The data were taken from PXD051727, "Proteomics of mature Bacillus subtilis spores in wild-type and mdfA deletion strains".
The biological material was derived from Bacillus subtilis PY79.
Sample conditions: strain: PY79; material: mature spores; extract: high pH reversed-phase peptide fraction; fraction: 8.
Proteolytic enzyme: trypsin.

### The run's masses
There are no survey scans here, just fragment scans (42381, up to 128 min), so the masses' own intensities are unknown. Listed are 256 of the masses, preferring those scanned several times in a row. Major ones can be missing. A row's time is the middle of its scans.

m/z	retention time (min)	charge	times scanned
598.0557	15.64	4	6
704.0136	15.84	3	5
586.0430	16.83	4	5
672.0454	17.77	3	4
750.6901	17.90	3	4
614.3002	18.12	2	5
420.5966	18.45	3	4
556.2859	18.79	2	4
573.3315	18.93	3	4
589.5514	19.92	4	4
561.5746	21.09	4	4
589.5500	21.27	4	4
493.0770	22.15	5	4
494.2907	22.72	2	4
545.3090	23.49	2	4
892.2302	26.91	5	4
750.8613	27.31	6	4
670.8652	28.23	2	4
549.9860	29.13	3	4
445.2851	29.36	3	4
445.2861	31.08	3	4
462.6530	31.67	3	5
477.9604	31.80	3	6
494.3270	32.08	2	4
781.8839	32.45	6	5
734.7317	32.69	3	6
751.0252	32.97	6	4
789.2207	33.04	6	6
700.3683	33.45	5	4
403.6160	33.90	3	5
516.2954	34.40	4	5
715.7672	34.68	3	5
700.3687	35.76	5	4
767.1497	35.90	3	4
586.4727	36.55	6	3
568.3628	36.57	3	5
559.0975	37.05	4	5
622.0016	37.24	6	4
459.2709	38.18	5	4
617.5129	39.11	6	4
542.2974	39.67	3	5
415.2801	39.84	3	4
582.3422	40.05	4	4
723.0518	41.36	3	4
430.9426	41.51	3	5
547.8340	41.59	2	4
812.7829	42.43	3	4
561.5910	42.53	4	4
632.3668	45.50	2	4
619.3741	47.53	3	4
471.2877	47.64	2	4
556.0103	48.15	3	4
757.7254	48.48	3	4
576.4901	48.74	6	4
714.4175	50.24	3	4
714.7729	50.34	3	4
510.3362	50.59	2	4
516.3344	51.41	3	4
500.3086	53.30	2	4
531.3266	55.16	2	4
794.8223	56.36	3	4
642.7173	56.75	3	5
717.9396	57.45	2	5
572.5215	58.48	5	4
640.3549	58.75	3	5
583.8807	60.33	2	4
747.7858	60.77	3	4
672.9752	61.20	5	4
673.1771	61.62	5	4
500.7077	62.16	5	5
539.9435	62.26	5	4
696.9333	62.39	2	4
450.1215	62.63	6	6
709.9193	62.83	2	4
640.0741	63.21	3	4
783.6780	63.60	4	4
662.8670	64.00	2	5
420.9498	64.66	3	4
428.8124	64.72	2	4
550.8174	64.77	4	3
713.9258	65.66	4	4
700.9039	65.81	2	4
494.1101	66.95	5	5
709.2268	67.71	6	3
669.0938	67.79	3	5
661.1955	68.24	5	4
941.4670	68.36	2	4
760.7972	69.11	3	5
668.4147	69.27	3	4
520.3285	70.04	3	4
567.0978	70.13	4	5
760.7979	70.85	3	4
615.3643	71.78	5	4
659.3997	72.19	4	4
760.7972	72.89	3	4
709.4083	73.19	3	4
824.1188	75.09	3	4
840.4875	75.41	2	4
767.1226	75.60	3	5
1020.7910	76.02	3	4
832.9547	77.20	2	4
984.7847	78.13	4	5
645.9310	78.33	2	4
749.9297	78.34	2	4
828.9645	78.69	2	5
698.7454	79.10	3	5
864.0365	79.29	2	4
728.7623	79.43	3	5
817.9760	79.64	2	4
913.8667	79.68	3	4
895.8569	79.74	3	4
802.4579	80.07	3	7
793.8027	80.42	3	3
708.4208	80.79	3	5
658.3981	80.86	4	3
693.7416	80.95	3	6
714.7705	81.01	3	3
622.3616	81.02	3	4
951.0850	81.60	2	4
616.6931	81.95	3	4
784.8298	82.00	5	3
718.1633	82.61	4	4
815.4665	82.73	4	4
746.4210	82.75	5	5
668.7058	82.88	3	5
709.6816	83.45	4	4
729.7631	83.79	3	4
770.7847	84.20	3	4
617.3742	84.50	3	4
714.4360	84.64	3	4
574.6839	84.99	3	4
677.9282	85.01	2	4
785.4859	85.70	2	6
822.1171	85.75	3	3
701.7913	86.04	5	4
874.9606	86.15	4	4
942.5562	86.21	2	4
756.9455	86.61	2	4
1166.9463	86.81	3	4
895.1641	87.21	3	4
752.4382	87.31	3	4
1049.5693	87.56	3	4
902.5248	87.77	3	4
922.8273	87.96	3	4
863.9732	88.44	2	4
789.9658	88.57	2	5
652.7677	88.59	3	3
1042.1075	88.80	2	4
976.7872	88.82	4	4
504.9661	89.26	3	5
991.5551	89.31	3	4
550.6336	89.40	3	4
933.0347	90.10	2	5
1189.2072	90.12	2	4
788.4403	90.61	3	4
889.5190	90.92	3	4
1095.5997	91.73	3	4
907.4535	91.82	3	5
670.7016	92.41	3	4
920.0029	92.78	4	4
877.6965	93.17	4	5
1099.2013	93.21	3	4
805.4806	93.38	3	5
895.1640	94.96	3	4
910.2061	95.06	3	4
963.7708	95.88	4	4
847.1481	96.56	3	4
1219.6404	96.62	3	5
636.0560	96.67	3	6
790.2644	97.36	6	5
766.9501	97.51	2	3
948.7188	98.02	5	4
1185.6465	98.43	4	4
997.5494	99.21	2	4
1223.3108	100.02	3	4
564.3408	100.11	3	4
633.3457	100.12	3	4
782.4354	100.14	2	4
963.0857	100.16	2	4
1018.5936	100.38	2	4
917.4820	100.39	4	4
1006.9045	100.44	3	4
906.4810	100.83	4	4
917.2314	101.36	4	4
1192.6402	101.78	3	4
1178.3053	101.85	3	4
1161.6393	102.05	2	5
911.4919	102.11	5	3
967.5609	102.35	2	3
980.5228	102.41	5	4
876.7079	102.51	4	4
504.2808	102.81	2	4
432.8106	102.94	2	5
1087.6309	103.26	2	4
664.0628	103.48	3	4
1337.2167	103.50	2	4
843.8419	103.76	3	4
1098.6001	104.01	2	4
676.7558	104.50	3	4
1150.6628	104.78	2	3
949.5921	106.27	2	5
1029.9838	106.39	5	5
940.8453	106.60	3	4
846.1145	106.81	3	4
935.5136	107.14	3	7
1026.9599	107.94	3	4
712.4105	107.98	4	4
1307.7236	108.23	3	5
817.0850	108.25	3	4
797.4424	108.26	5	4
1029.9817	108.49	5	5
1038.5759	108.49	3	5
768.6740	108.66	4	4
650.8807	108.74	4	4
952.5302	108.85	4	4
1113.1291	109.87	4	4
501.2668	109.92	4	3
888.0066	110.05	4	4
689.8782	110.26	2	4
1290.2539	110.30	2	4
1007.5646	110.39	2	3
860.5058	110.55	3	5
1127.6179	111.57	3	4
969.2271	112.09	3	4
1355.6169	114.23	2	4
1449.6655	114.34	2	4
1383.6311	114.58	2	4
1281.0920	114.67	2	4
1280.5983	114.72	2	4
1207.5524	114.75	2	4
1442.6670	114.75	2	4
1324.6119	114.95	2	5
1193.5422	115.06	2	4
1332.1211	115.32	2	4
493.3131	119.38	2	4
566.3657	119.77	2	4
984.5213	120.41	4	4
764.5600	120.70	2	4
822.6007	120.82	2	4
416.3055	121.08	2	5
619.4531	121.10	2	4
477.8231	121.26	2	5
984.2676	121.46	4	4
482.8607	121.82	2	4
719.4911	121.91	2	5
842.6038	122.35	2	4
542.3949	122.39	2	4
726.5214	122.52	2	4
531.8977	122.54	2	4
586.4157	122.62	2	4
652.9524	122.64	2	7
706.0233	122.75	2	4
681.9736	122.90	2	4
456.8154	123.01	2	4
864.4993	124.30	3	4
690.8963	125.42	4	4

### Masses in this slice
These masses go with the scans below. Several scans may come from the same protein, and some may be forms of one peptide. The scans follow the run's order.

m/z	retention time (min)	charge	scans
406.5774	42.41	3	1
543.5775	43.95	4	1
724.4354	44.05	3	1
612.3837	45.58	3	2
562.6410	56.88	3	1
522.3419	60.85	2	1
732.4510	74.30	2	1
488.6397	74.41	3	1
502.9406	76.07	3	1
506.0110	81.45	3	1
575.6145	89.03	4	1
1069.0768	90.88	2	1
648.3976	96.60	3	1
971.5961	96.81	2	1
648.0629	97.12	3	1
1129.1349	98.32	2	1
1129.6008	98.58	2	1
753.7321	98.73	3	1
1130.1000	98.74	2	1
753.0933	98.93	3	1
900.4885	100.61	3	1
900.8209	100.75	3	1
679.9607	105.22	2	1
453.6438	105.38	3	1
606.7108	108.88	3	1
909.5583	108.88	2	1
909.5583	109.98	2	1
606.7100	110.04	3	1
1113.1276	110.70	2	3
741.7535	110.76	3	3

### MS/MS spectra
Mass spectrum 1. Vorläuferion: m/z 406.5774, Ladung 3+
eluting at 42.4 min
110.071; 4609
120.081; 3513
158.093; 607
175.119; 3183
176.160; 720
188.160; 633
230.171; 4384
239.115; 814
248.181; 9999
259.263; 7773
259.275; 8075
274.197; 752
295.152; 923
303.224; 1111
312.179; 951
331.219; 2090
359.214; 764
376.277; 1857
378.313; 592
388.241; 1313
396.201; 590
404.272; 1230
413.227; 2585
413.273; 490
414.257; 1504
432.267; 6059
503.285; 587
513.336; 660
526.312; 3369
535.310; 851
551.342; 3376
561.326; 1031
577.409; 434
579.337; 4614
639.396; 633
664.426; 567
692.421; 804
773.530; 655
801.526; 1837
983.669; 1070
Proposed peptides:
1. [+229.1629]-TTFILTHR | 99%
Source protein: Probable multidrug resistance ABC transporter ATP-binding/permease protein YheI (yheI, O07550)
Fragment matches:
imm H: 110.071
imm F: 120.081
y_1-NH3: 158.093
y_1: 175.119
whole tag: 230.171
internal-TH: 239.115
y_2-NH3: 295.152
a_1: 303.224
y_2: 312.179
b_1: 331.219
y_3-NH3: 396.201
a_2: 404.272
y_3: 413.227
b_2-H2O: 414.257
b_2: 432.267
y_4: 526.312
a_3: 551.342
b_3-H2O: 561.326
b_3: 579.337
y_5: 639.396
a_4: 664.426
b_4: 692.421

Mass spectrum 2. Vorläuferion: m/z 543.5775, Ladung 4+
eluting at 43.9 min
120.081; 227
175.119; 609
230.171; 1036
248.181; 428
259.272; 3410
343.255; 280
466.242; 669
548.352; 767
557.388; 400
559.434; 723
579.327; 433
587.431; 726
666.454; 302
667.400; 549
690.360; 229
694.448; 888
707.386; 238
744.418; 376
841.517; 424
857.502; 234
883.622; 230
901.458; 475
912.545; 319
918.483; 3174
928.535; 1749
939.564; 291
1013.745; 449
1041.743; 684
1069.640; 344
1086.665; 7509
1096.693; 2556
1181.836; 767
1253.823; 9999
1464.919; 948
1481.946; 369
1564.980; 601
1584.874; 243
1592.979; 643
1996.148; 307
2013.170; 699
Proposed peptides:
1. [+229.1629]-K[+229.1629]PK[+229.1629]PDPNQLSFGR | 99%
Source protein: Branched-chain-amino-acid aminotransferase 2 (ilvK, P39576)
Fragment matches:
imm F: 120.081
y_1: 175.119
whole tag: 230.171
y_4: 466.242
a_1: 559.434
y_5: 579.327
b_1: 587.431
internal-PK[+229.1629]PD: 667.400
y_6-NH3: 690.360
y_6: 707.386
y_11²⁺: 744.418
y_8-NH3: 901.458
y_8: 918.483
a_3: 1013.745
b_3: 1041.743
b_5: 1253.823
b_7: 1464.919
a_8: 1564.980
y_12: 1584.874
b_8: 1592.979

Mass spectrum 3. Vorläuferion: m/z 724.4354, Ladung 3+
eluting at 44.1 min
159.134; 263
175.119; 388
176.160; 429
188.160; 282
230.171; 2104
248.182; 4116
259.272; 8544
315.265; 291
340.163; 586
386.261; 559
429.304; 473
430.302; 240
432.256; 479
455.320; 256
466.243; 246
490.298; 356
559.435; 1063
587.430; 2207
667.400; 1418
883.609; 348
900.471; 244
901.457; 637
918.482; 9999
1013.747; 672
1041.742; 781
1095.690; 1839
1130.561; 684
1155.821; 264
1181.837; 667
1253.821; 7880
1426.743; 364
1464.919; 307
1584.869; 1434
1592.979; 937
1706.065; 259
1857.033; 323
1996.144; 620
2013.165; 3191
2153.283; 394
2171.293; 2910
The same neutral mass as scan 2, at another charge and at about the same time. Recurring here: that scan's b_3, b_5, b_7, b_8, y_1, y_4, y_8 and y_12.
Proposed peptides:
1. [+229.1629]-K[+229.1629]PK[+229.1629]PDPNQLSFGR | 99%
Source protein: Branched-chain-amino-acid aminotransferase 2 (ilvK, P39576)
Fragment matches:
y_1: 175.119
whole tag: 230.171
internal-PNQ: 340.163
internal-PK[+229.1629]: 455.320
y_4: 466.243
a_1: 559.435
b_1: 587.430
internal-PK[+229.1629]PD: 667.400
y_8-H2O: 900.471
y_8-NH3: 901.457
y_8: 918.482
a_3: 1013.747
b_3: 1041.742
y_10: 1130.561
b_5: 1253.821
b_7: 1464.919
y_12: 1584.869
b_8: 1592.979
b_9: 1706.065
precursor: 2171.293

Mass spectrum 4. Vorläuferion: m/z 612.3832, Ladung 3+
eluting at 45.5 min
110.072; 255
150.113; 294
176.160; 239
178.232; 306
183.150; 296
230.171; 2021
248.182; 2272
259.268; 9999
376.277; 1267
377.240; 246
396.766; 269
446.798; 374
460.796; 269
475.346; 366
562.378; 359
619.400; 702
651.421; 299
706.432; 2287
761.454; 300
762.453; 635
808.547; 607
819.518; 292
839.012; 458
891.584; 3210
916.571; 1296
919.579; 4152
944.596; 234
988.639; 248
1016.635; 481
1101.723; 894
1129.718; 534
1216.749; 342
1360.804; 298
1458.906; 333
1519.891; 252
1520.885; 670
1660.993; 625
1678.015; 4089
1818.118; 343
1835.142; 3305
Proposed peptides:
1. [+229.1629]-FK[+229.1629]GQPISGSVK[+229.1629] | 99%
Source protein: Protein PhoH2 (ylaK, O07635)
Fragment matches:
whole tag: 230.171
y_1: 376.277
b_1: 377.240
y_2: 475.346
y_3: 562.378
y_4: 619.400
y_5: 706.432
y_6: 819.518
a_4: 891.584
y_7: 916.571
b_4: 919.579
a_5: 988.639
b_5: 1016.635
a_6: 1101.723
b_6: 1129.718
b_7: 1216.749
b_9: 1360.804
y_10: 1458.906
precursor: 1835.142

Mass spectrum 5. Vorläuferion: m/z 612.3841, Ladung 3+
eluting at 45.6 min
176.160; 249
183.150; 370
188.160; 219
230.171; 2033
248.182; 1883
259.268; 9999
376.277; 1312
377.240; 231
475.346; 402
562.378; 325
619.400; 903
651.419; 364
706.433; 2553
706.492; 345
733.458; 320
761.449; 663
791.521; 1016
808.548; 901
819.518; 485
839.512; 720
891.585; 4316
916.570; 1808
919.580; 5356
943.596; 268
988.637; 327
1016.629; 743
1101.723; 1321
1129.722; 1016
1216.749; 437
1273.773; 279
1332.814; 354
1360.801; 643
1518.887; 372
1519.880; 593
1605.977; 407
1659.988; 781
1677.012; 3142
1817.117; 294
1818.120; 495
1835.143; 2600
Same precursor as scan 4 and at about the same time. Recurring here: that scan's b_9, y_1, y_2, y_3, y_4, y_5, y_6 and y_7.
Proposed peptides:
1. [+229.1629]-FK[+229.1629]GQPISGSVK[+229.1629] | 99%
Source protein: Protein PhoH2 (ylaK, O07635)
Fragment matches:
whole tag: 230.171
y_1: 376.277
b_1: 377.240
y_2: 475.346
y_3: 562.378
y_4: 619.400
y_5: 706.433
b_3: 791.521
y_6: 819.518
a_4: 891.585
y_7: 916.570
b_4: 919.580
a_5: 988.637
b_5: 1016.629
a_6: 1101.723
b_6: 1129.722
b_7: 1216.749
b_8: 1273.773
a_9: 1332.814
b_9: 1360.801
precursor: 1835.143

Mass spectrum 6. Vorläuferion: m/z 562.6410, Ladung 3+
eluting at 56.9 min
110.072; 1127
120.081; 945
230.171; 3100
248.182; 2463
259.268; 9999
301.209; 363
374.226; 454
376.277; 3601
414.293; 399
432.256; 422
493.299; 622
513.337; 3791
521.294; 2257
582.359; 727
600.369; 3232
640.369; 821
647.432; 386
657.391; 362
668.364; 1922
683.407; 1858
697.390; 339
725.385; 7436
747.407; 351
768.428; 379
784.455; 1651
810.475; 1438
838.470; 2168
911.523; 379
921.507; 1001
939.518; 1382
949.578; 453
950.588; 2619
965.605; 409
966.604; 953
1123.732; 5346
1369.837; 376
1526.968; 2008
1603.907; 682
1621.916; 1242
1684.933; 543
Proposed peptides:
1. [+229.1629]-GSFFGLTM[+15.9949]SHK[+229.1629] | 99%
Source protein: Gluconokinase (gntK, P12011)
Fragment matches:
imm H: 110.072
imm F: 120.081
whole tag: 230.171
b_2: 374.226
y_1: 376.277
a_3: 493.299
y_2: 513.337
b_3: 521.294
y_3-H2O: 582.359
y_3: 600.369
a_4: 640.369
b_4: 668.364
y_4-CH4SO: 683.407
a_5: 697.390
b_5: 725.385
y_4: 747.407
y_5-CH4SO: 784.455
a_6: 810.475
b_6: 838.470
a_7: 911.523
b_7-H2O: 921.507
b_7: 939.518

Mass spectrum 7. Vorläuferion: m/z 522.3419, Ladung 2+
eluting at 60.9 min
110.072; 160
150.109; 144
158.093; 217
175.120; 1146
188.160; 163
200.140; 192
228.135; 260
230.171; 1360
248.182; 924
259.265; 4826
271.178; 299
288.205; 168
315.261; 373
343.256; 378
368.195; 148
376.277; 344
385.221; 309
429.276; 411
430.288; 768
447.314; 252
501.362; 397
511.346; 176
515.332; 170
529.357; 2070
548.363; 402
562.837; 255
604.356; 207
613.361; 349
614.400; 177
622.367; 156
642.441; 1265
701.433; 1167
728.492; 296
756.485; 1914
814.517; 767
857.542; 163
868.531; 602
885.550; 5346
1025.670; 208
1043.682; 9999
Proposed peptides:
1. [+229.1629]-LSVINLR | 99%
Source protein: Uncharacterized protein YtbQ (ytbQ, P53560)
Fragment matches:
y_1-NH3: 158.093
y_1: 175.120
whole tag: 230.171
y_2-NH3: 271.178
y_2: 288.205
a_1: 315.261
b_1: 343.256
y_3-NH3: 385.221
b_2: 430.288
a_3: 501.362
b_3-H2O: 511.346
y_4: 515.332
b_3: 529.357
y_5: 614.400
b_4: 642.441
y_6: 701.433
a_5: 728.492
b_5: 756.485
precursor: 1043.682

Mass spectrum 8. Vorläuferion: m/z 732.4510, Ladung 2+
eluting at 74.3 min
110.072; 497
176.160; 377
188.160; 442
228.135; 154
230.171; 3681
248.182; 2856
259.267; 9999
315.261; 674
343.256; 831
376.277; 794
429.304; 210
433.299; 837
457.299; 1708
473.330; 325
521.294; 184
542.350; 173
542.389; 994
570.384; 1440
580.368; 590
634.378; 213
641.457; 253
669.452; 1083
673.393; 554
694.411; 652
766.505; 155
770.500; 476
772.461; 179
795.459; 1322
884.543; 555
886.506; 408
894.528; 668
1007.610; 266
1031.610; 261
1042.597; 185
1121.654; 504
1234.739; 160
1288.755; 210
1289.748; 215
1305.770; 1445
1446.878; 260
Proposed peptides:
1. [+229.1629]-LNLVTNFGK[+229.1629] | 99%
Source protein: CDP-diacylglycerol--glycerol-3-phosphate 3-phosphatidyltransferase (pgsA, P46322)
Fragment matches:
whole tag: 230.171
a_1: 315.261
b_1: 343.256
y_1: 376.277
a_2: 429.304
y_2: 433.299
b_2: 457.299
a_3: 542.389
b_3: 570.384
y_3: 580.368
a_4: 641.457
b_4: 669.452
y_4: 694.411
b_5: 770.500
y_5: 795.459
b_6: 884.543
y_6: 894.528
y_7: 1007.610
b_7: 1031.610
y_8: 1121.654

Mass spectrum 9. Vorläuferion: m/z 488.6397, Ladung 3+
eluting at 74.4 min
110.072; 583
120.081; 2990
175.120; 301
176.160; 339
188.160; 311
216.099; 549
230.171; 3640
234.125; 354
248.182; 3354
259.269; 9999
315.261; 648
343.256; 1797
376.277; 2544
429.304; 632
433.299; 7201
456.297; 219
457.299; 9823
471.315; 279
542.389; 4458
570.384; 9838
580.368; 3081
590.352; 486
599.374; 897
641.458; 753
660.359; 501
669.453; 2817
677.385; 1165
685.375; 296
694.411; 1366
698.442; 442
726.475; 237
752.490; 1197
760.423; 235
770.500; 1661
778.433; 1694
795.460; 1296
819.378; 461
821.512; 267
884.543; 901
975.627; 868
Same neutral mass as scan 8, in a different charge state and at about the same time. Recurring here: scan 8's b_4, b_5, b_6, y_1, y_2, y_3, y_4 and y_5.
Proposed peptides:
1. [+229.1629]-LNLVTNFGK[+229.1629] | 99%
Source protein: CDP-diacylglycerol--glycerol-3-phosphate 3-phosphatidyltransferase (pgsA, P46322)
Fragment matches:
imm F: 120.081
internal-TN: 216.099
whole tag: 230.171
a_1: 315.261
b_1: 343.256
y_1: 376.277
a_2: 429.304
y_2: 433.299
b_2: 457.299
a_3: 542.389
b_3: 570.384
y_3: 580.368
a_4: 641.458
b_4: 669.453
y_4-NH3: 677.385
y_4: 694.411
b_5-H2O: 752.490
b_5: 770.500
y_5-NH3: 778.433
y_5: 795.460
b_6: 884.543

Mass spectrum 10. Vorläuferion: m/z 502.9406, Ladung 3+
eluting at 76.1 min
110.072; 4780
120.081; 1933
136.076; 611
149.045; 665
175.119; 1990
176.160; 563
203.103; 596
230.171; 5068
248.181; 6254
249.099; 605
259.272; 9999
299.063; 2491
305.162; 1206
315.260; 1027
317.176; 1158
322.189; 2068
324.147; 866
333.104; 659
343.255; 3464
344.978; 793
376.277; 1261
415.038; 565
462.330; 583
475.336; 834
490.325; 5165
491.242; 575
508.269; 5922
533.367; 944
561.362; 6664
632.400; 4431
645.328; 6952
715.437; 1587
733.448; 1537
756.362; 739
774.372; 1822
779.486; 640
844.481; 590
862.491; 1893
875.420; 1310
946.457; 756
Proposed peptides:
1. [+229.1629]-LFAATEHWFR | 99%
Source protein: Dimodular nonribosomal peptide synthase (dhbF, P45745)
Fragment matches:
imm H: 110.072
imm F: 120.081
y_1: 175.119
whole tag: 230.171
y_2-NH3: 305.162
a_1: 315.260
y_2: 322.189
internal-HW: 324.147
b_1: 343.255
a_2: 462.330
b_2: 490.325
y_3-NH3: 491.242
y_3: 508.269
a_3: 533.367
b_3: 561.362
b_4: 632.400
y_4: 645.328
b_5-H2O: 715.437
b_5: 733.448
y_5-H2O: 756.362
y_5: 774.372
b_6-H2O: 844.481
b_6: 862.491
y_6: 875.420
y_7: 946.457

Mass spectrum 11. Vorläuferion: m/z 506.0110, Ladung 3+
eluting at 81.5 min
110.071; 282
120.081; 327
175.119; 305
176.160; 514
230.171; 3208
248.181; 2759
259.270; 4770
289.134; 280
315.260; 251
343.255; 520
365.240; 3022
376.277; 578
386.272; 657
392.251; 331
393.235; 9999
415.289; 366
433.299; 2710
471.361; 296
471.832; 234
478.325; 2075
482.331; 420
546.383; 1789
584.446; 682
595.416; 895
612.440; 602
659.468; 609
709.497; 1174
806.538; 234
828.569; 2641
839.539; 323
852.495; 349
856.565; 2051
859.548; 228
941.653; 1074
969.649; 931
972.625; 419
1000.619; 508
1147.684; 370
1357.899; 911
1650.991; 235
Proposed peptides:
1. [+229.1629]-RIIPFLLGK[+229.1629] selected as M+1 | 99%
Source protein: Putative isomerase YitF (yitF, O06741)
Fragment matches:
imm F: 120.081
whole tag: 230.171
y_1: 376.277
b_1: 386.272
y_2-H2O: 415.289
y_2: 433.299
a_2: 471.361
b_2-NH3: 482.331
y_3: 546.383
a_3: 584.446
b_3-NH3: 595.416
b_3: 612.440
y_4: 659.468
b_4: 709.497
y_5: 806.538
a_5: 828.569
b_5-NH3: 839.539
b_5: 856.565
a_6: 941.653
b_6: 969.649

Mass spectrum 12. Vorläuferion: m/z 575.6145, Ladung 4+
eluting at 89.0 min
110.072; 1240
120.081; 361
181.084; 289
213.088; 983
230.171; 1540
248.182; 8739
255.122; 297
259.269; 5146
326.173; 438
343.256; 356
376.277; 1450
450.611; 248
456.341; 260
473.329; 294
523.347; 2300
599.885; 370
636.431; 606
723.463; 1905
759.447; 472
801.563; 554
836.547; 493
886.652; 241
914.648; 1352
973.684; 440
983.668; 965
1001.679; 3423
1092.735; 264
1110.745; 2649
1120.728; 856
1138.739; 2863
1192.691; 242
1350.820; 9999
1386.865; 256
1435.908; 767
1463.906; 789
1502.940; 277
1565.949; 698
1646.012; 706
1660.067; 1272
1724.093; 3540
Proposed peptides:
1. [+229.1629]-K[+229.1629]TLLSHPDLLSIFK[+229.1629] | 99%
Source protein: Uncharacterized protein YtbQ (ytbQ, P53560)
Fragment matches:
imm H: 110.072
imm F: 120.081
internal-PD: 213.088
whole tag: 230.171
internal-PDL: 326.173
y_1: 376.277
y_2: 523.347
y_3: 636.431
y_4: 723.463
b_3: 801.563
y_5: 836.547
a_4: 886.652
b_4: 914.648
a_5: 973.684
b_5-H2O: 983.668
b_5: 1001.679
a_6: 1110.745
b_6-H2O: 1120.728
b_6: 1138.739
b_8: 1350.820
a_9: 1435.908
b_9: 1463.906
b_11-H2O: 1646.012

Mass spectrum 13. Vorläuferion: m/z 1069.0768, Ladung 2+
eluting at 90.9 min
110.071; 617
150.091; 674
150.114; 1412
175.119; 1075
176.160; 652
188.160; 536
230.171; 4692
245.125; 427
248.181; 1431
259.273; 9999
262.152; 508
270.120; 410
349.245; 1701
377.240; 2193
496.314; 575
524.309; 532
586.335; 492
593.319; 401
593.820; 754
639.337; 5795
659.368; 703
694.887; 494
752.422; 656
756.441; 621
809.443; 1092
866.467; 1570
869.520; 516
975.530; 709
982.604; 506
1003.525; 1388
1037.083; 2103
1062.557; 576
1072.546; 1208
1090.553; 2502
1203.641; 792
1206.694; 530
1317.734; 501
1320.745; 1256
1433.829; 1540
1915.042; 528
Proposed peptides:
1. [+229.1629]-FFDLGGHSLLAVQLM[+15.9949]SR selected as M+1 | 98%
Source protein: Dimodular nonribosomal peptide synthase (dhbF, P45745)
Fragment matches:
imm H: 110.071
y_1: 175.119
whole tag: 230.171
y_2-NH3: 245.125
y_2: 262.152
a_1: 349.245
b_1: 377.240
a_2: 496.314
b_2: 524.309
y_5-CH4SO: 586.335
b_9-H2O²⁺: 593.319
b_9-H2O²⁺ M+1: 593.820
b_3: 639.337
b_4: 752.422
y_7-CH4SO: 756.441
b_5: 809.443
b_6: 866.467
y_8-CH4SO: 869.520
a_7: 975.530
y_9-CH4SO: 982.604
b_7: 1003.525
a_8: 1062.557
b_8-H2O: 1072.546
b_8: 1090.553
b_9: 1203.641
y_11-CH4SO: 1206.694
y_13-CH4SO: 1320.745
y_14-CH4SO: 1433.829

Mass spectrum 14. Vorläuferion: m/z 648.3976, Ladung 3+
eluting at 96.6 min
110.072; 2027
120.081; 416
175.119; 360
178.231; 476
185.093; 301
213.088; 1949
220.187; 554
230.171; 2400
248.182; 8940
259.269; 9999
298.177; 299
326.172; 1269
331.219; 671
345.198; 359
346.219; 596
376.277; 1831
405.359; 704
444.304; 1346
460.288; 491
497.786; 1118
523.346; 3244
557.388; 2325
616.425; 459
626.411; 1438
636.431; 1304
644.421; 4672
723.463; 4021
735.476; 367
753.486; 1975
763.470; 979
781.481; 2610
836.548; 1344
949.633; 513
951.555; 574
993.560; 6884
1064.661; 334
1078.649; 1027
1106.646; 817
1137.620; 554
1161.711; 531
Proposed peptides:
1. [+229.1629]-TLLSHPDLLSIFK[+229.1629] selected as M+1 | 99%
Source protein: Uncharacterized protein YtbQ (ytbQ, P53560)
Fragment matches:
imm H: 110.072
imm F: 120.081
internal-PD-CO: 185.093
internal-PD: 213.088
whole tag: 230.171
internal-PDL: 326.172
b_1: 331.219
y_1: 376.277
b_2: 444.304
y_2: 523.346
b_3: 557.388
a_4: 616.425
b_4-H2O: 626.411
y_3: 636.431
b_4: 644.421
y_4: 723.463
a_5: 753.486
b_5-H2O: 763.470
b_5: 781.481
y_5: 836.548
y_6: 949.633
b_7: 993.560
y_7: 1064.661
a_8: 1078.649
b_8: 1106.646
y_8: 1161.711

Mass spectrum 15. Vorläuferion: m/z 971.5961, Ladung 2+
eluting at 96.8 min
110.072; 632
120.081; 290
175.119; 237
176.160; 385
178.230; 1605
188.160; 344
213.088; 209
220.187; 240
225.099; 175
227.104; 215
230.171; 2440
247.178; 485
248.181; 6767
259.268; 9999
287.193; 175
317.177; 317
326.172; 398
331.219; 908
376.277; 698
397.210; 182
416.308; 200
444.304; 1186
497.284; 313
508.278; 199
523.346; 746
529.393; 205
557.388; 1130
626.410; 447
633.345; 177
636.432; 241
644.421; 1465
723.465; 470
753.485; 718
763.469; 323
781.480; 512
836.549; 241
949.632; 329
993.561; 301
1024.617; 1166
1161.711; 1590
Against scan 12, this peptide measures about 357.25 Da lighter. The peaks in common include that scan's y_1, y_2, y_3, y_4 and y_5. Shifted by that mass: scan 12's b_3 to 444.304 (b_2 here), b_4 to 557.388 (b_3 here), b_5 to 644.421 (b_4 here), b_6 to 781.480 (b_5 here), b_8 to 993.561 (b_7 here).
Proposed peptides:
1. [+229.1629]-TLLSHPDLLSIFK[+229.1629] | 99%
Source protein: Uncharacterized protein YtbQ (ytbQ, P53560)
Fragment matches:
imm H: 110.072
imm F: 120.081
whole tag: 230.171
internal-PDL: 326.172
b_1: 331.219
y_1: 376.277
a_2: 416.308
b_2: 444.304
b_7²⁺: 497.284
y_2: 523.346
a_3: 529.393
b_3: 557.388
b_4-H2O: 626.410
y_3: 636.432
b_4: 644.421
y_4: 723.465
a_5: 753.485
b_5-H2O: 763.469
b_5: 781.480
y_5: 836.549
y_6: 949.632
b_7: 993.561
y_8: 1161.711

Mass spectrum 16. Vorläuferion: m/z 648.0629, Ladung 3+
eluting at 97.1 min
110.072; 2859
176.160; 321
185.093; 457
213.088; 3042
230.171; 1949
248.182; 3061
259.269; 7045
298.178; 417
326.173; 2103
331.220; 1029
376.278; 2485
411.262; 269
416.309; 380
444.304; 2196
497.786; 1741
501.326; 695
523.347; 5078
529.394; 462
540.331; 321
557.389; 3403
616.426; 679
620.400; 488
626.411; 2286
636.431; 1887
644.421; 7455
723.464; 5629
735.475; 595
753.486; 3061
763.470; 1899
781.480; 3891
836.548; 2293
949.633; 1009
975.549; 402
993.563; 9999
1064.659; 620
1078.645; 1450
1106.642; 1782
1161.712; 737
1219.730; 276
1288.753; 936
Same neutral mass as scan 15, in a different charge state and at about the same time. Recurring here: that scan's b_7, y_1, y_2, y_3, y_4, y_5, y_6 and y_8.
Proposed peptides:
1. [+229.1629]-TLLSHPDLLSIFK[+229.1629] | 99%
Source protein: Uncharacterized protein YtbQ (ytbQ, P53560)
Fragment matches:
imm H: 110.072
internal-PD-CO: 185.093
internal-PD: 213.088
whole tag: 230.171
internal-PDL: 326.173
b_1: 331.220
y_1: 376.278
a_2: 416.309
b_2: 444.304
y_2: 523.347
a_3: 529.394
b_3: 557.389
a_4: 616.426
b_4-H2O: 626.411
y_3: 636.431
b_4: 644.421
y_4: 723.464
a_5: 753.486
b_5-H2O: 763.470
b_5: 781.480
y_5: 836.548
y_6: 949.633
b_7-H2O: 975.549
b_7: 993.563
y_7: 1064.659
a_8: 1078.645
b_8: 1106.642
y_8: 1161.712
b_9: 1219.730
b_10-H2O: 1288.753

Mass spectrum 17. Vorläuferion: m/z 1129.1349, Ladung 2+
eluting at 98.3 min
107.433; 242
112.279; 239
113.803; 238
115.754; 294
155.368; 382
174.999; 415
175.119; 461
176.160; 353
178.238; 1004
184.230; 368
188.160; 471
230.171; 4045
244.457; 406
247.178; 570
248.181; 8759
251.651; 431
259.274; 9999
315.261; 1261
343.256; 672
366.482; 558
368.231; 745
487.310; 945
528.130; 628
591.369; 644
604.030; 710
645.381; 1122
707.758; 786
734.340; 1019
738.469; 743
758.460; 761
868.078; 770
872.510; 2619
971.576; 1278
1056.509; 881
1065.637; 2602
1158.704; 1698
Proposed peptides:
1. [+229.1629]-IGSASLNVPAM[+15.9949]VM[+15.9949]NLLPLR | 65%
2. [+229.1629]-IGSASLNVP[+15.9949]AM[+15.9949]VMNLLPLR | 20%
3. something unlisted | 15%
Same sequence; the site is what is uncertain.
Source protein: Dimodular nonribosomal peptide synthase (dhbF, P45745)
Fragment matches (top candidate):
y_1: 175.119
whole tag: 230.171
a_1: 315.261
b_1: 343.256
y_3-NH3: 368.231
b_3: 487.310
b_5: 645.381
b_6: 758.460
b_7: 872.510
b_8: 971.576

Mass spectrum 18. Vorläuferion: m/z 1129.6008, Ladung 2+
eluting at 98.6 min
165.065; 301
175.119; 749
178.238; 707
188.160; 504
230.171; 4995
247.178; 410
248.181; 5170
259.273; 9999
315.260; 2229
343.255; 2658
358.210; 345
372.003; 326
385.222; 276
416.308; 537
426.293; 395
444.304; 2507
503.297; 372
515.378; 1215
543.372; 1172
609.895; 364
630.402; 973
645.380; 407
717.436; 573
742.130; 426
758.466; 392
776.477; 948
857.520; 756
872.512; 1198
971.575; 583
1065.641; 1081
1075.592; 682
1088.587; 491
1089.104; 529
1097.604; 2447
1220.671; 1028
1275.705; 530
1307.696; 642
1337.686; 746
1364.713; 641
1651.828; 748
Proposed peptides:
1. [+229.1629]-LTVSSSM[+15.9949]SFSELIQQISR | 99%
Source protein: Dimodular nonribosomal peptide synthase (dhbF, P45745)
Fragment matches:
y_1: 175.119
whole tag: 230.171
a_1: 315.260
b_1: 343.255
y_3-NH3: 358.210
a_2: 416.308
b_2-H2O: 426.293
b_2: 444.304
y_4: 503.297
a_3: 515.378
b_3: 543.372
b_4: 630.402
b_5: 717.436
y_7: 857.520
precursor-CH4SO²⁺: 1097.604
y_10: 1220.671
y_11: 1307.696
b_11-CH4SO: 1337.686
y_15-CH4SO: 1651.828
Further peaks fit a co-eluting peptide: [+229.1629]-IGSASLNVPAM[+15.9949]VM[+15.9949]NLLPLR, 2+, precursor 1129.13. Ions: b_5 645.380, b_6 758.466, b_7 872.512, b_8 971.575

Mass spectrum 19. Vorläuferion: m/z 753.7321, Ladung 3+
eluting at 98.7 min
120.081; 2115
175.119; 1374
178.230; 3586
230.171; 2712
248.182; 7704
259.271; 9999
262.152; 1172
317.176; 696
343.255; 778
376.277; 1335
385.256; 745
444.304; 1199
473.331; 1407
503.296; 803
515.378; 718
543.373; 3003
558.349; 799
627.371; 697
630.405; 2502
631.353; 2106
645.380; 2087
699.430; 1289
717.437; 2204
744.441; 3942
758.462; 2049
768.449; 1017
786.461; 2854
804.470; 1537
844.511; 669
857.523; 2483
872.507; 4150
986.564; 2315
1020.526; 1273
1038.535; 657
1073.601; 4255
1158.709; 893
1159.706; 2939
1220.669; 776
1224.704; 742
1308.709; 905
Proposed peptides:
1. [+229.1629]-LTVSSSM[+15.9949]SFSELIQQISR selected as M+1 | 99%
Source protein: Dimodular nonribosomal peptide synthase (dhbF, P45745)
Fragment matches:
imm F: 120.081
y_1: 175.119
whole tag: 230.171
y_2: 262.152
b_1: 343.255
b_2: 444.304
y_4: 503.296
a_3: 515.378
b_3: 543.373
b_4: 630.405
y_5: 631.353
b_5-H2O: 699.430
b_5: 717.437
y_6: 744.441
b_6-H2O: 786.461
b_6: 804.470
y_7: 857.523
y_8: 986.564
b_8-H2O: 1020.526
b_8: 1038.535
y_9: 1073.601
y_10: 1220.669

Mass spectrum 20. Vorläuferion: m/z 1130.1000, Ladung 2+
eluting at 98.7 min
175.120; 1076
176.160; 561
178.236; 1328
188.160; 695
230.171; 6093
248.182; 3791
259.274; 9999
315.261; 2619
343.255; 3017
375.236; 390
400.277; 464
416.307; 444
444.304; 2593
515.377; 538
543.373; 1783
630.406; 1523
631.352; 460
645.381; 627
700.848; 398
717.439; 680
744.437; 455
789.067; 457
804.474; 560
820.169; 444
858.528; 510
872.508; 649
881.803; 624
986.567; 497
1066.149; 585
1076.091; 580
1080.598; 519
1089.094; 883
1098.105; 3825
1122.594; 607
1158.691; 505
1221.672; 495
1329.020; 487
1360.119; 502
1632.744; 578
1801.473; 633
Proposed peptides:
1. [+229.1629]-LTVSSSM[+15.9949]SFSELIQQISR selected as M+1 | 99%
Source protein: Dimodular nonribosomal peptide synthase (dhbF, P45745)
Fragment matches:
y_1: 175.120
whole tag: 230.171
a_1: 315.261
b_1: 343.255
y_3: 375.236
a_2: 416.307
b_2: 444.304
a_3: 515.377
b_3: 543.373
b_4: 630.406
y_5: 631.352
b_5: 717.439
y_6: 744.437
b_6: 804.474
y_8: 986.567

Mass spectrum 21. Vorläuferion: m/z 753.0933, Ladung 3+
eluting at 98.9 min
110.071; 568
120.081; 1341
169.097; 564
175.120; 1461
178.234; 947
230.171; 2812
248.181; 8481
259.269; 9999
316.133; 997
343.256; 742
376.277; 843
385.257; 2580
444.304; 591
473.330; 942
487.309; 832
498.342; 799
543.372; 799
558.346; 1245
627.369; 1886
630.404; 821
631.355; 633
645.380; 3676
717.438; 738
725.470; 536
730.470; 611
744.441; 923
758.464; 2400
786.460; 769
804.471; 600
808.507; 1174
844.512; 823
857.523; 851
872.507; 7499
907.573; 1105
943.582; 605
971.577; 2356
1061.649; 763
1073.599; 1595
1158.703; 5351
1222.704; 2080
Proposed peptides:
1. [+229.1629]-IGSASLNVPAM[+15.9949]VM[+15.9949]NLLPLR | 98%
Source protein: Dimodular nonribosomal peptide synthase (dhbF, P45745)
Fragment matches:
y_1: 175.120
whole tag: 230.171
internal-PAM[+15.9949]: 316.133
b_1: 343.256
y_3: 385.257
b_3: 487.309
y_4: 498.342
b_4: 558.346
b_5-H2O: 627.369
b_5: 645.380
y_6: 725.470
a_6: 730.470
b_6: 758.464
y_7-CH4SO: 808.507
a_7: 844.512
b_7: 872.507
y_8-CH4SO: 907.573
a_8: 943.582
b_8: 971.577
y_11-CH4SO: 1222.704

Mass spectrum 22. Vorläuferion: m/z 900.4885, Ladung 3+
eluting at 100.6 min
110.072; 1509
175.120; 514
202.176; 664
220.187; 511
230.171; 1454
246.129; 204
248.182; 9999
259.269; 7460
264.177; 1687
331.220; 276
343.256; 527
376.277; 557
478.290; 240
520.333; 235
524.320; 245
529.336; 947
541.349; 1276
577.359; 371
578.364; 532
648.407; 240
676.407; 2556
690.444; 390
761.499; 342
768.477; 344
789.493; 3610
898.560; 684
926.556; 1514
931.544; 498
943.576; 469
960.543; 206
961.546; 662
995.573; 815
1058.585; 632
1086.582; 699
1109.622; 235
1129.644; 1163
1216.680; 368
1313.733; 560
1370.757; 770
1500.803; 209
Proposed peptides:
1. [+229.1629]-LWFLHC[+57.0215]LEGPSPTYNIPVAVR selected as M+1 | 99%
Source protein: Dimodular nonribosomal peptide synthase (dhbF, P45745)
Fragment matches:
imm H: 110.072
y_1: 175.120
whole tag: 230.171
b_1: 343.256
y_5-NH3: 524.320
b_2: 529.336
y_5: 541.349
a_3: 648.407
b_3: 676.407
a_4: 761.499
y_7: 768.477
b_4: 789.493
a_5: 898.560
b_5: 926.556
y_8: 931.544
a_6: 1058.585
b_6: 1086.582
y_10: 1129.644
y_11: 1216.680
y_12: 1313.733
y_13: 1370.757

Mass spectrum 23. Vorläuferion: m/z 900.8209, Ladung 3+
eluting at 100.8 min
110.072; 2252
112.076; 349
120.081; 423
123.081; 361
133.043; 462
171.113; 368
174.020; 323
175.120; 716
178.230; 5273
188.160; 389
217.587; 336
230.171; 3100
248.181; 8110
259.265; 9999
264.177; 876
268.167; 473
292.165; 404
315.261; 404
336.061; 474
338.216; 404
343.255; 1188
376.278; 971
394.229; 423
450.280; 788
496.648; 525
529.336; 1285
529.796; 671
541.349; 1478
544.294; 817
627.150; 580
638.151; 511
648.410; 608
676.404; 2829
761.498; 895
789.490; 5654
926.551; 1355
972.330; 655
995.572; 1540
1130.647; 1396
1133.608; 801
Proposed peptides:
1. [+229.1629]-LWFLHC[+57.0215]LEGPSPTYNIPVAVR selected as M+2 | 90%
Source protein: Dimodular nonribosomal peptide synthase (dhbF, P45745)
Fragment matches:
imm H: 110.072
imm F: 120.081
imm C(cam): 133.043
y_1: 175.120
whole tag: 230.171
internal-PVA: 268.167
a_1: 315.261
b_1: 343.255
b_2: 529.336
y_5: 541.349
a_3: 648.410
b_3: 676.404
a_4: 761.498
b_4: 789.490
b_5: 926.551

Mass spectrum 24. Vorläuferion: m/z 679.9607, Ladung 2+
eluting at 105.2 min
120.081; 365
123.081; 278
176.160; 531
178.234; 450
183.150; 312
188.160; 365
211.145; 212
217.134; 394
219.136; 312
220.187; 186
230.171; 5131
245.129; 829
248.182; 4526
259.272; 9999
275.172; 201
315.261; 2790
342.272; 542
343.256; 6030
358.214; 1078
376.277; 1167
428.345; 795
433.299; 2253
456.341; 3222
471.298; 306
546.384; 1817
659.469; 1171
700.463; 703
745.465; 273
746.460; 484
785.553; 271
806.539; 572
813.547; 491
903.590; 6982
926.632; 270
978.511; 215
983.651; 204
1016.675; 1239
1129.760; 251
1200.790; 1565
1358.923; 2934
Proposed peptides:
1. [+229.1629]-IIPFLLGK[+229.1629] | 99%
Source protein: Putative isomerase YitF (yitF, O06741)
Fragment matches:
imm F: 120.081
internal-IP-CO: 183.150
internal-IP: 211.145
internal-PF-CO: 217.134
whole tag: 230.171
internal-PF: 245.129
a_1: 315.261
b_1: 343.256
internal-IPF: 358.214
y_1: 376.277
a_2: 428.345
y_2: 433.299
b_2: 456.341
internal-IPFL: 471.298
y_3: 546.384
y_4: 659.469
b_4: 700.463
a_5: 785.553
y_5: 806.539
b_5: 813.547
y_6: 903.590
b_6: 926.632
b_7: 983.651
y_7: 1016.675
precursor: 1358.923

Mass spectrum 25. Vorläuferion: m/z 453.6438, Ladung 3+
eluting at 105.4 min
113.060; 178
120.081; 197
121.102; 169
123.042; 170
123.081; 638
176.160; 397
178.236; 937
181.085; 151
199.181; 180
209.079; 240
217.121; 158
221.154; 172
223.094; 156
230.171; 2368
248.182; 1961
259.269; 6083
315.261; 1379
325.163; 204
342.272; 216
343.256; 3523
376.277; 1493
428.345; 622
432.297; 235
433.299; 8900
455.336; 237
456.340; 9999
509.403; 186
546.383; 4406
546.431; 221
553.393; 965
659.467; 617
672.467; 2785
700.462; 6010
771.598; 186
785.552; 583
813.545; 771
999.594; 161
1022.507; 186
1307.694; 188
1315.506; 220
The same neutral mass as scan 24, at another charge and at about the same time. The peaks in common include that scan's b_1, b_2, b_4, b_5, y_1, y_2, y_3 and y_4.
Proposed peptides:
1. [+229.1629]-IIPFLLGK[+229.1629] | 99%
Source protein: Putative isomerase YitF (yitF, O06741)
Fragment matches:
imm F: 120.081
whole tag: 230.171
a_1: 315.261
b_1: 343.256
y_1: 376.277
a_2: 428.345
y_2: 433.299
b_2: 456.340
y_3: 546.383
b_3: 553.393
y_4: 659.467
a_4: 672.467
b_4: 700.462
a_5: 785.552
b_5: 813.545

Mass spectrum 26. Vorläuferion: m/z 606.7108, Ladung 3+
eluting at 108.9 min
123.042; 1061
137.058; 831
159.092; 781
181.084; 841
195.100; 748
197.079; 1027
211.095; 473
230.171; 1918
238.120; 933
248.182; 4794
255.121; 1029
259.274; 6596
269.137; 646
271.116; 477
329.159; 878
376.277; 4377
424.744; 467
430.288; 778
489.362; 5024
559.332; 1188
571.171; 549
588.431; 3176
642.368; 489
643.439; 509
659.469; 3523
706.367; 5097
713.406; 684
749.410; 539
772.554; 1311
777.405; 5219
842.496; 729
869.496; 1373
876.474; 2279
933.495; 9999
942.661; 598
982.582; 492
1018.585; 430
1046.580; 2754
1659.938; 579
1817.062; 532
Proposed peptides:
1. [+229.1629]-SLEM[+15.9949]AVGLLAVLK[+229.1629] | 99%
Source protein: Dimodular nonribosomal peptide synthase (dhbF, P45745)
Fragment matches:
whole tag: 230.171
y_1: 376.277
b_2: 430.288
y_2: 489.362
b_3: 559.332
y_3: 588.431
b_4-CH4SO: 642.368
y_4: 659.469
b_4: 706.367
b_5-CH4SO: 713.406
a_5: 749.410
y_5: 772.554
b_5: 777.405
b_7-CH4SO: 869.496
b_6: 876.474
b_7: 933.495
y_7: 942.661
b_8-CH4SO: 982.582
a_8: 1018.585
b_8: 1046.580

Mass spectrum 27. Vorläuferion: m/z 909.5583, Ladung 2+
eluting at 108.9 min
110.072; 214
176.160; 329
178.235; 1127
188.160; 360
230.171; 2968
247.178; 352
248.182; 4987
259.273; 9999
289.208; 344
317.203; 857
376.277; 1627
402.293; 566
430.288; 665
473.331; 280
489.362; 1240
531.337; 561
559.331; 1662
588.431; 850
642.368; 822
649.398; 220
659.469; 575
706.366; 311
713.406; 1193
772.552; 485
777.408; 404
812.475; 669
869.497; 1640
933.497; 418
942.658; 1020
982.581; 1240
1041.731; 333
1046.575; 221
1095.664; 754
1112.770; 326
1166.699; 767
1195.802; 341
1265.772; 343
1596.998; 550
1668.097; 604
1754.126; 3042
The same neutral mass as scan 26, at another charge and at about the same time. Shared peaks include that scan's b_7, b_8, y_1, y_2, y_3, y_4, y_5 and y_7.
Proposed peptides:
1. [+229.1629]-SLEM[+15.9949]AVGLLAVLK[+229.1629] | 99%
Source protein: Dimodular nonribosomal peptide synthase (dhbF, P45745)
Fragment matches:
whole tag: 230.171
a_1: 289.208
b_1: 317.203
y_1: 376.277
a_2: 402.293
b_2: 430.288
y_2: 489.362
a_3: 531.337
b_3: 559.331
y_3: 588.431
b_4-CH4SO: 642.368
y_4: 659.469
b_4: 706.366
b_5-CH4SO: 713.406
y_5: 772.552
b_5: 777.408
b_6-CH4SO: 812.475
b_7-CH4SO: 869.497
b_7: 933.497
y_7: 942.658
b_8-CH4SO: 982.581
y_8: 1041.731
b_8: 1046.575
b_9-CH4SO: 1095.664
y_9: 1112.770
b_10-CH4SO: 1166.699
y_10-CH4SO: 1195.802
b_11-CH4SO: 1265.772

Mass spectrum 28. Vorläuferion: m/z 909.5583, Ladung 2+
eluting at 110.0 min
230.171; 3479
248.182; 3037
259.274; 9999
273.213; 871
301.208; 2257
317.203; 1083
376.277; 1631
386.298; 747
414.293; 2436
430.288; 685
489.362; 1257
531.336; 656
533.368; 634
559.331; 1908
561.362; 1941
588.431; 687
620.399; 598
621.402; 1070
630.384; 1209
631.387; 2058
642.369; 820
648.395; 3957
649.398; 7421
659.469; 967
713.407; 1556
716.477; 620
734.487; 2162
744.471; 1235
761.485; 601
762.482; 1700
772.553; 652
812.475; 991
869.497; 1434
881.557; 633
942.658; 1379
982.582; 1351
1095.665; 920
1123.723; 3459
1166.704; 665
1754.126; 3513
Same precursor as scan 27. The peaks in common include that scan's b_2, b_3, y_1, y_2, y_3, y_4, y_5 and y_7.
Proposed peptides:
1. [+229.1629]-SLEM[+15.9949]AVGLLAVLK[+229.1629] | 90%
Source protein: Dimodular nonribosomal peptide synthase (dhbF, P45745)
Fragment matches:
whole tag: 230.171
b_1: 317.203
y_1: 376.277
b_2: 430.288
y_2: 489.362
a_3: 531.336
b_3: 559.331
y_3: 588.431
b_4-CH4SO: 642.369
y_4: 659.469
b_5-CH4SO: 713.407
y_5: 772.553
b_6-CH4SO: 812.475
b_7-CH4SO: 869.497
y_7: 942.658
b_8-CH4SO: 982.582
b_9-CH4SO: 1095.665
b_10-CH4SO: 1166.704

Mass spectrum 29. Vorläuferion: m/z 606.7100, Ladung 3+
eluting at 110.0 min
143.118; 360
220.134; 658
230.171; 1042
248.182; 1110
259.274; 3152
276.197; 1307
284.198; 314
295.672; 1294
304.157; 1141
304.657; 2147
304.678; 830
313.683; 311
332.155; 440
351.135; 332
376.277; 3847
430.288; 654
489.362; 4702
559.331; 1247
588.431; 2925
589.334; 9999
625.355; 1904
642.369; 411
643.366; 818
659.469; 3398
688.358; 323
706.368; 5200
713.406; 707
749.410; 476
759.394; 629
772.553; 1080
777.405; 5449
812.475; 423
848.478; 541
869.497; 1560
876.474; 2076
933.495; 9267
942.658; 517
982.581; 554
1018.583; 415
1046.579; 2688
The same precursor as scan 26. Recurring here: scan 26's b_7, b_8, y_1, y_2, y_3, y_4, y_5 and y_7.
Proposed peptides:
1. [+229.1629]-SLEM[+15.9949]AVGLLAVLK[+229.1629] | 99%
Source protein: Dimodular nonribosomal peptide synthase (dhbF, P45745)
Fragment matches:
whole tag: 230.171
internal-GLL: 284.198
y_1: 376.277
b_2: 430.288
y_2: 489.362
b_3: 559.331
y_3: 588.431
b_4-CH4SO: 642.369
y_4: 659.469
b_4-H2O: 688.358
b_4: 706.368
b_5-CH4SO: 713.406
a_5: 749.410
b_5-H2O: 759.394
y_5: 772.553
b_5: 777.405
b_6-CH4SO: 812.475
a_6: 848.478
b_7-CH4SO: 869.497
b_6: 876.474
b_7: 933.495
y_7: 942.658
b_8-CH4SO: 982.581
a_8: 1018.583
b_8: 1046.579

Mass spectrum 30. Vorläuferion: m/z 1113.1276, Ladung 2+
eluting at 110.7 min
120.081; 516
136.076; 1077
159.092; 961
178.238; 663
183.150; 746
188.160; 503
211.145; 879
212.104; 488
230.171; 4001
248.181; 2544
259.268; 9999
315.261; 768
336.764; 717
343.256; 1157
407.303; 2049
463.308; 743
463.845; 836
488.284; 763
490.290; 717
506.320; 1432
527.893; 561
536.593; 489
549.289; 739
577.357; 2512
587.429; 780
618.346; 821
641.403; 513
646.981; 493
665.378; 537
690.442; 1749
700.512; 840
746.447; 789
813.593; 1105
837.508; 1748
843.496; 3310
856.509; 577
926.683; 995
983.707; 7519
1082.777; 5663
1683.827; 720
Proposed peptides:
1. [+229.1629]-LYALFAQAC[+57.0215]LPPWSK[+229.1629] selected as M+2 | 99%
Source protein: Putative isomerase YitF (yitF, O06741)
Fragment matches:
imm F: 120.081
imm Y: 136.076
imm W: 159.092
whole tag: 230.171
a_1: 315.261
b_1: 343.256
y_2: 463.308
b_2: 506.320
b_3: 577.357
b_4: 690.442
y_4: 746.447
b_5: 837.508
y_5: 843.496

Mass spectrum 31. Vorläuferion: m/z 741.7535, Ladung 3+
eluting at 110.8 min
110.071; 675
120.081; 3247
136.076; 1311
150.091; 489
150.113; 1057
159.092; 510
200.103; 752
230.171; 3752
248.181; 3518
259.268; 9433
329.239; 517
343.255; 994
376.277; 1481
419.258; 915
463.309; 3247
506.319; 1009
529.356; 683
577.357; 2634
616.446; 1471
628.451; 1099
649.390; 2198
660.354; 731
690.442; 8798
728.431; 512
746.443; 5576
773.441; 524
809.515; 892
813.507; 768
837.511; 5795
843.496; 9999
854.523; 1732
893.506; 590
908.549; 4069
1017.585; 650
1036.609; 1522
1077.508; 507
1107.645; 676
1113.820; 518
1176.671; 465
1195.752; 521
Proposed peptides:
1. [+229.1629]-LYALFAQAC[+57.0215]LPPWSK[+229.1629] | 99%
Source protein: Putative isomerase YitF (yitF, O06741)
Fragment matches:
imm F: 120.081
imm Y: 136.076
imm W: 159.092
internal-AQ: 200.103
whole tag: 230.171
b_1: 343.255
y_1: 376.277
y_2: 463.309
b_2: 506.319
b_3: 577.357
y_3: 649.390
b_4: 690.442
y_4-H2O: 728.431
y_4: 746.443
a_5: 809.515
b_5: 837.511
y_5: 843.496
b_6: 908.549
b_7: 1036.609
b_8: 1107.645

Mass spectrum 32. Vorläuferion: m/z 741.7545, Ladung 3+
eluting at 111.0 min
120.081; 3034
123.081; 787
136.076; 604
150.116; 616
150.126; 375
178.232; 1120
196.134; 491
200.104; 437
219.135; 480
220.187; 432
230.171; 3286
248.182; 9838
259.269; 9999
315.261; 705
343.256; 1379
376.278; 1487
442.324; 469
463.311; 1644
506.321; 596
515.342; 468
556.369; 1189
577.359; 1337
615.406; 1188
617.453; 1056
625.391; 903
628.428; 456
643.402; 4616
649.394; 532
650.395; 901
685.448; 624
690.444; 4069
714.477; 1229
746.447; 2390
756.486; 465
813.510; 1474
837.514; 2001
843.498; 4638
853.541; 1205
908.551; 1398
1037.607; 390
Same precursor as scan 31 and at about the same time. Recurring here: that scan's b_4, b_5, b_6, y_1, y_2, y_3, y_4 and y_5.
Proposed peptides:
1. [+229.1629]-LYALFAQAC[+57.0215]LPPWSK[+229.1629] | 99%
Source protein: Putative isomerase YitF (yitF, O06741)
Fragment matches:
imm F: 120.081
imm Y: 136.076
whole tag: 230.171
a_1: 315.261
b_1: 343.256
y_1: 376.278
y_2: 463.311
b_2: 506.321
b_3: 577.359
y_3: 649.394
b_4: 690.444
y_4: 746.447
b_5: 837.514
y_5: 843.498
b_6: 908.551

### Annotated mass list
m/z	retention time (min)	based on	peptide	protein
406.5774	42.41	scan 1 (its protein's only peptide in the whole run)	[+229.1629]-TTFILTHR	yheI (rests on one peptide)
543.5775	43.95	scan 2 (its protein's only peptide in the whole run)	[+229.1629]-K[+229.1629]PK[+229.1629]PDPNQLSFGR	ilvK (rests on one peptide)
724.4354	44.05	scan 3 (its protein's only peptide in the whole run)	[+229.1629]-K[+229.1629]PK[+229.1629]PDPNQLSFGR	ilvK (rests on one peptide)
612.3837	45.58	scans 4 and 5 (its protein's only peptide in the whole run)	[+229.1629]-FK[+229.1629]GQPISGSVK[+229.1629]	ylaK (rests on one peptide)
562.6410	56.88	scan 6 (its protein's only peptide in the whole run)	[+229.1629]-GSFFGLTM[+15.9949]SHK[+229.1629]	gntK (rests on one peptide)
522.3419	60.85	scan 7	[+229.1629]-LSVINLR	ytbQ
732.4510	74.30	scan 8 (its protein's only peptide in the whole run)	[+229.1629]-LNLVTNFGK[+229.1629]	pgsA (rests on one peptide)
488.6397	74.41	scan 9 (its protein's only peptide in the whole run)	[+229.1629]-LNLVTNFGK[+229.1629]	pgsA (rests on one peptide)
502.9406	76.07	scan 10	[+229.1629]-LFAATEHWFR	dhbF
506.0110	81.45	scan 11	[+229.1629]-RIIPFLLGK[+229.1629] selected as M+1	yitF
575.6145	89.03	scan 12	[+229.1629]-K[+229.1629]TLLSHPDLLSIFK[+229.1629]	ytbQ
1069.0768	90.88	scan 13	[+229.1629]-FFDLGGHSLLAVQLM[+15.9949]SR selected as M+1	dhbF
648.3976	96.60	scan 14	[+229.1629]-TLLSHPDLLSIFK[+229.1629] selected as M+1	ytbQ
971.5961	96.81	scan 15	[+229.1629]-TLLSHPDLLSIFK[+229.1629]	ytbQ
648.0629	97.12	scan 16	[+229.1629]-TLLSHPDLLSIFK[+229.1629]	ytbQ
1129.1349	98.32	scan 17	[+229.1629]-IGSASLNVPAM[+15.9949]VM[+15.9949]NLLPLR (site uncertain)	dhbF
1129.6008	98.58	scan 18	[+229.1629]-LTVSSSM[+15.9949]SFSELIQQISR	dhbF
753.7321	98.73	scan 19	[+229.1629]-LTVSSSM[+15.9949]SFSELIQQISR selected as M+1	dhbF
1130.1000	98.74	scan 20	[+229.1629]-LTVSSSM[+15.9949]SFSELIQQISR selected as M+1	dhbF
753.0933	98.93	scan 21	[+229.1629]-IGSASLNVPAM[+15.9949]VM[+15.9949]NLLPLR	dhbF
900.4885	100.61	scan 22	[+229.1629]-LWFLHC[+57.0215]LEGPSPTYNIPVAVR selected as M+1	dhbF
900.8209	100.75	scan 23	[+229.1629]-LWFLHC[+57.0215]LEGPSPTYNIPVAVR selected as M+2	dhbF
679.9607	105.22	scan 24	[+229.1629]-IIPFLLGK[+229.1629]	yitF
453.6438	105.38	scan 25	[+229.1629]-IIPFLLGK[+229.1629]	yitF
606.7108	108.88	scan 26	[+229.1629]-SLEM[+15.9949]AVGLLAVLK[+229.1629]	dhbF
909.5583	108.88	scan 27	[+229.1629]-SLEM[+15.9949]AVGLLAVLK[+229.1629]	dhbF
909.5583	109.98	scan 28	[+229.1629]-SLEM[+15.9949]AVGLLAVLK[+229.1629]	dhbF
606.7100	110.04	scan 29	[+229.1629]-SLEM[+15.9949]AVGLLAVLK[+229.1629]	dhbF
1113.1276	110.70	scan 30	[+229.1629]-LYALFAQAC[+57.0215]LPPWSK[+229.1629] selected as M+2	yitF
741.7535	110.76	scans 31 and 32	[+229.1629]-LYALFAQAC[+57.0215]LPPWSK[+229.1629]	yitF

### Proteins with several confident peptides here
- Scans 7, 12, 14, 15 and 16: 3 peptides of Uncharacterized protein YtbQ (ytbQ, P53560). These scans cover residues 163-169 and 189-202 of its 253 residues.
- Scans 10, 13, 17, 18, 19, 20, 21, 22, 23, 26, 27, 28 and 29: 6 peptides of Dimodular nonribosomal peptide synthase (dhbF, P45745). These scans cover residues 280-316, 1060-1080, 1574-1586, 1693-1702 and 2064-2080 of its 2378 residues.
- Scans 11, 24, 25, 30, 31 and 32: 3 peptides of Putative isomerase YitF (yitF, O06741). These scans cover residues 62-70 and 299-313 of its 371 residues.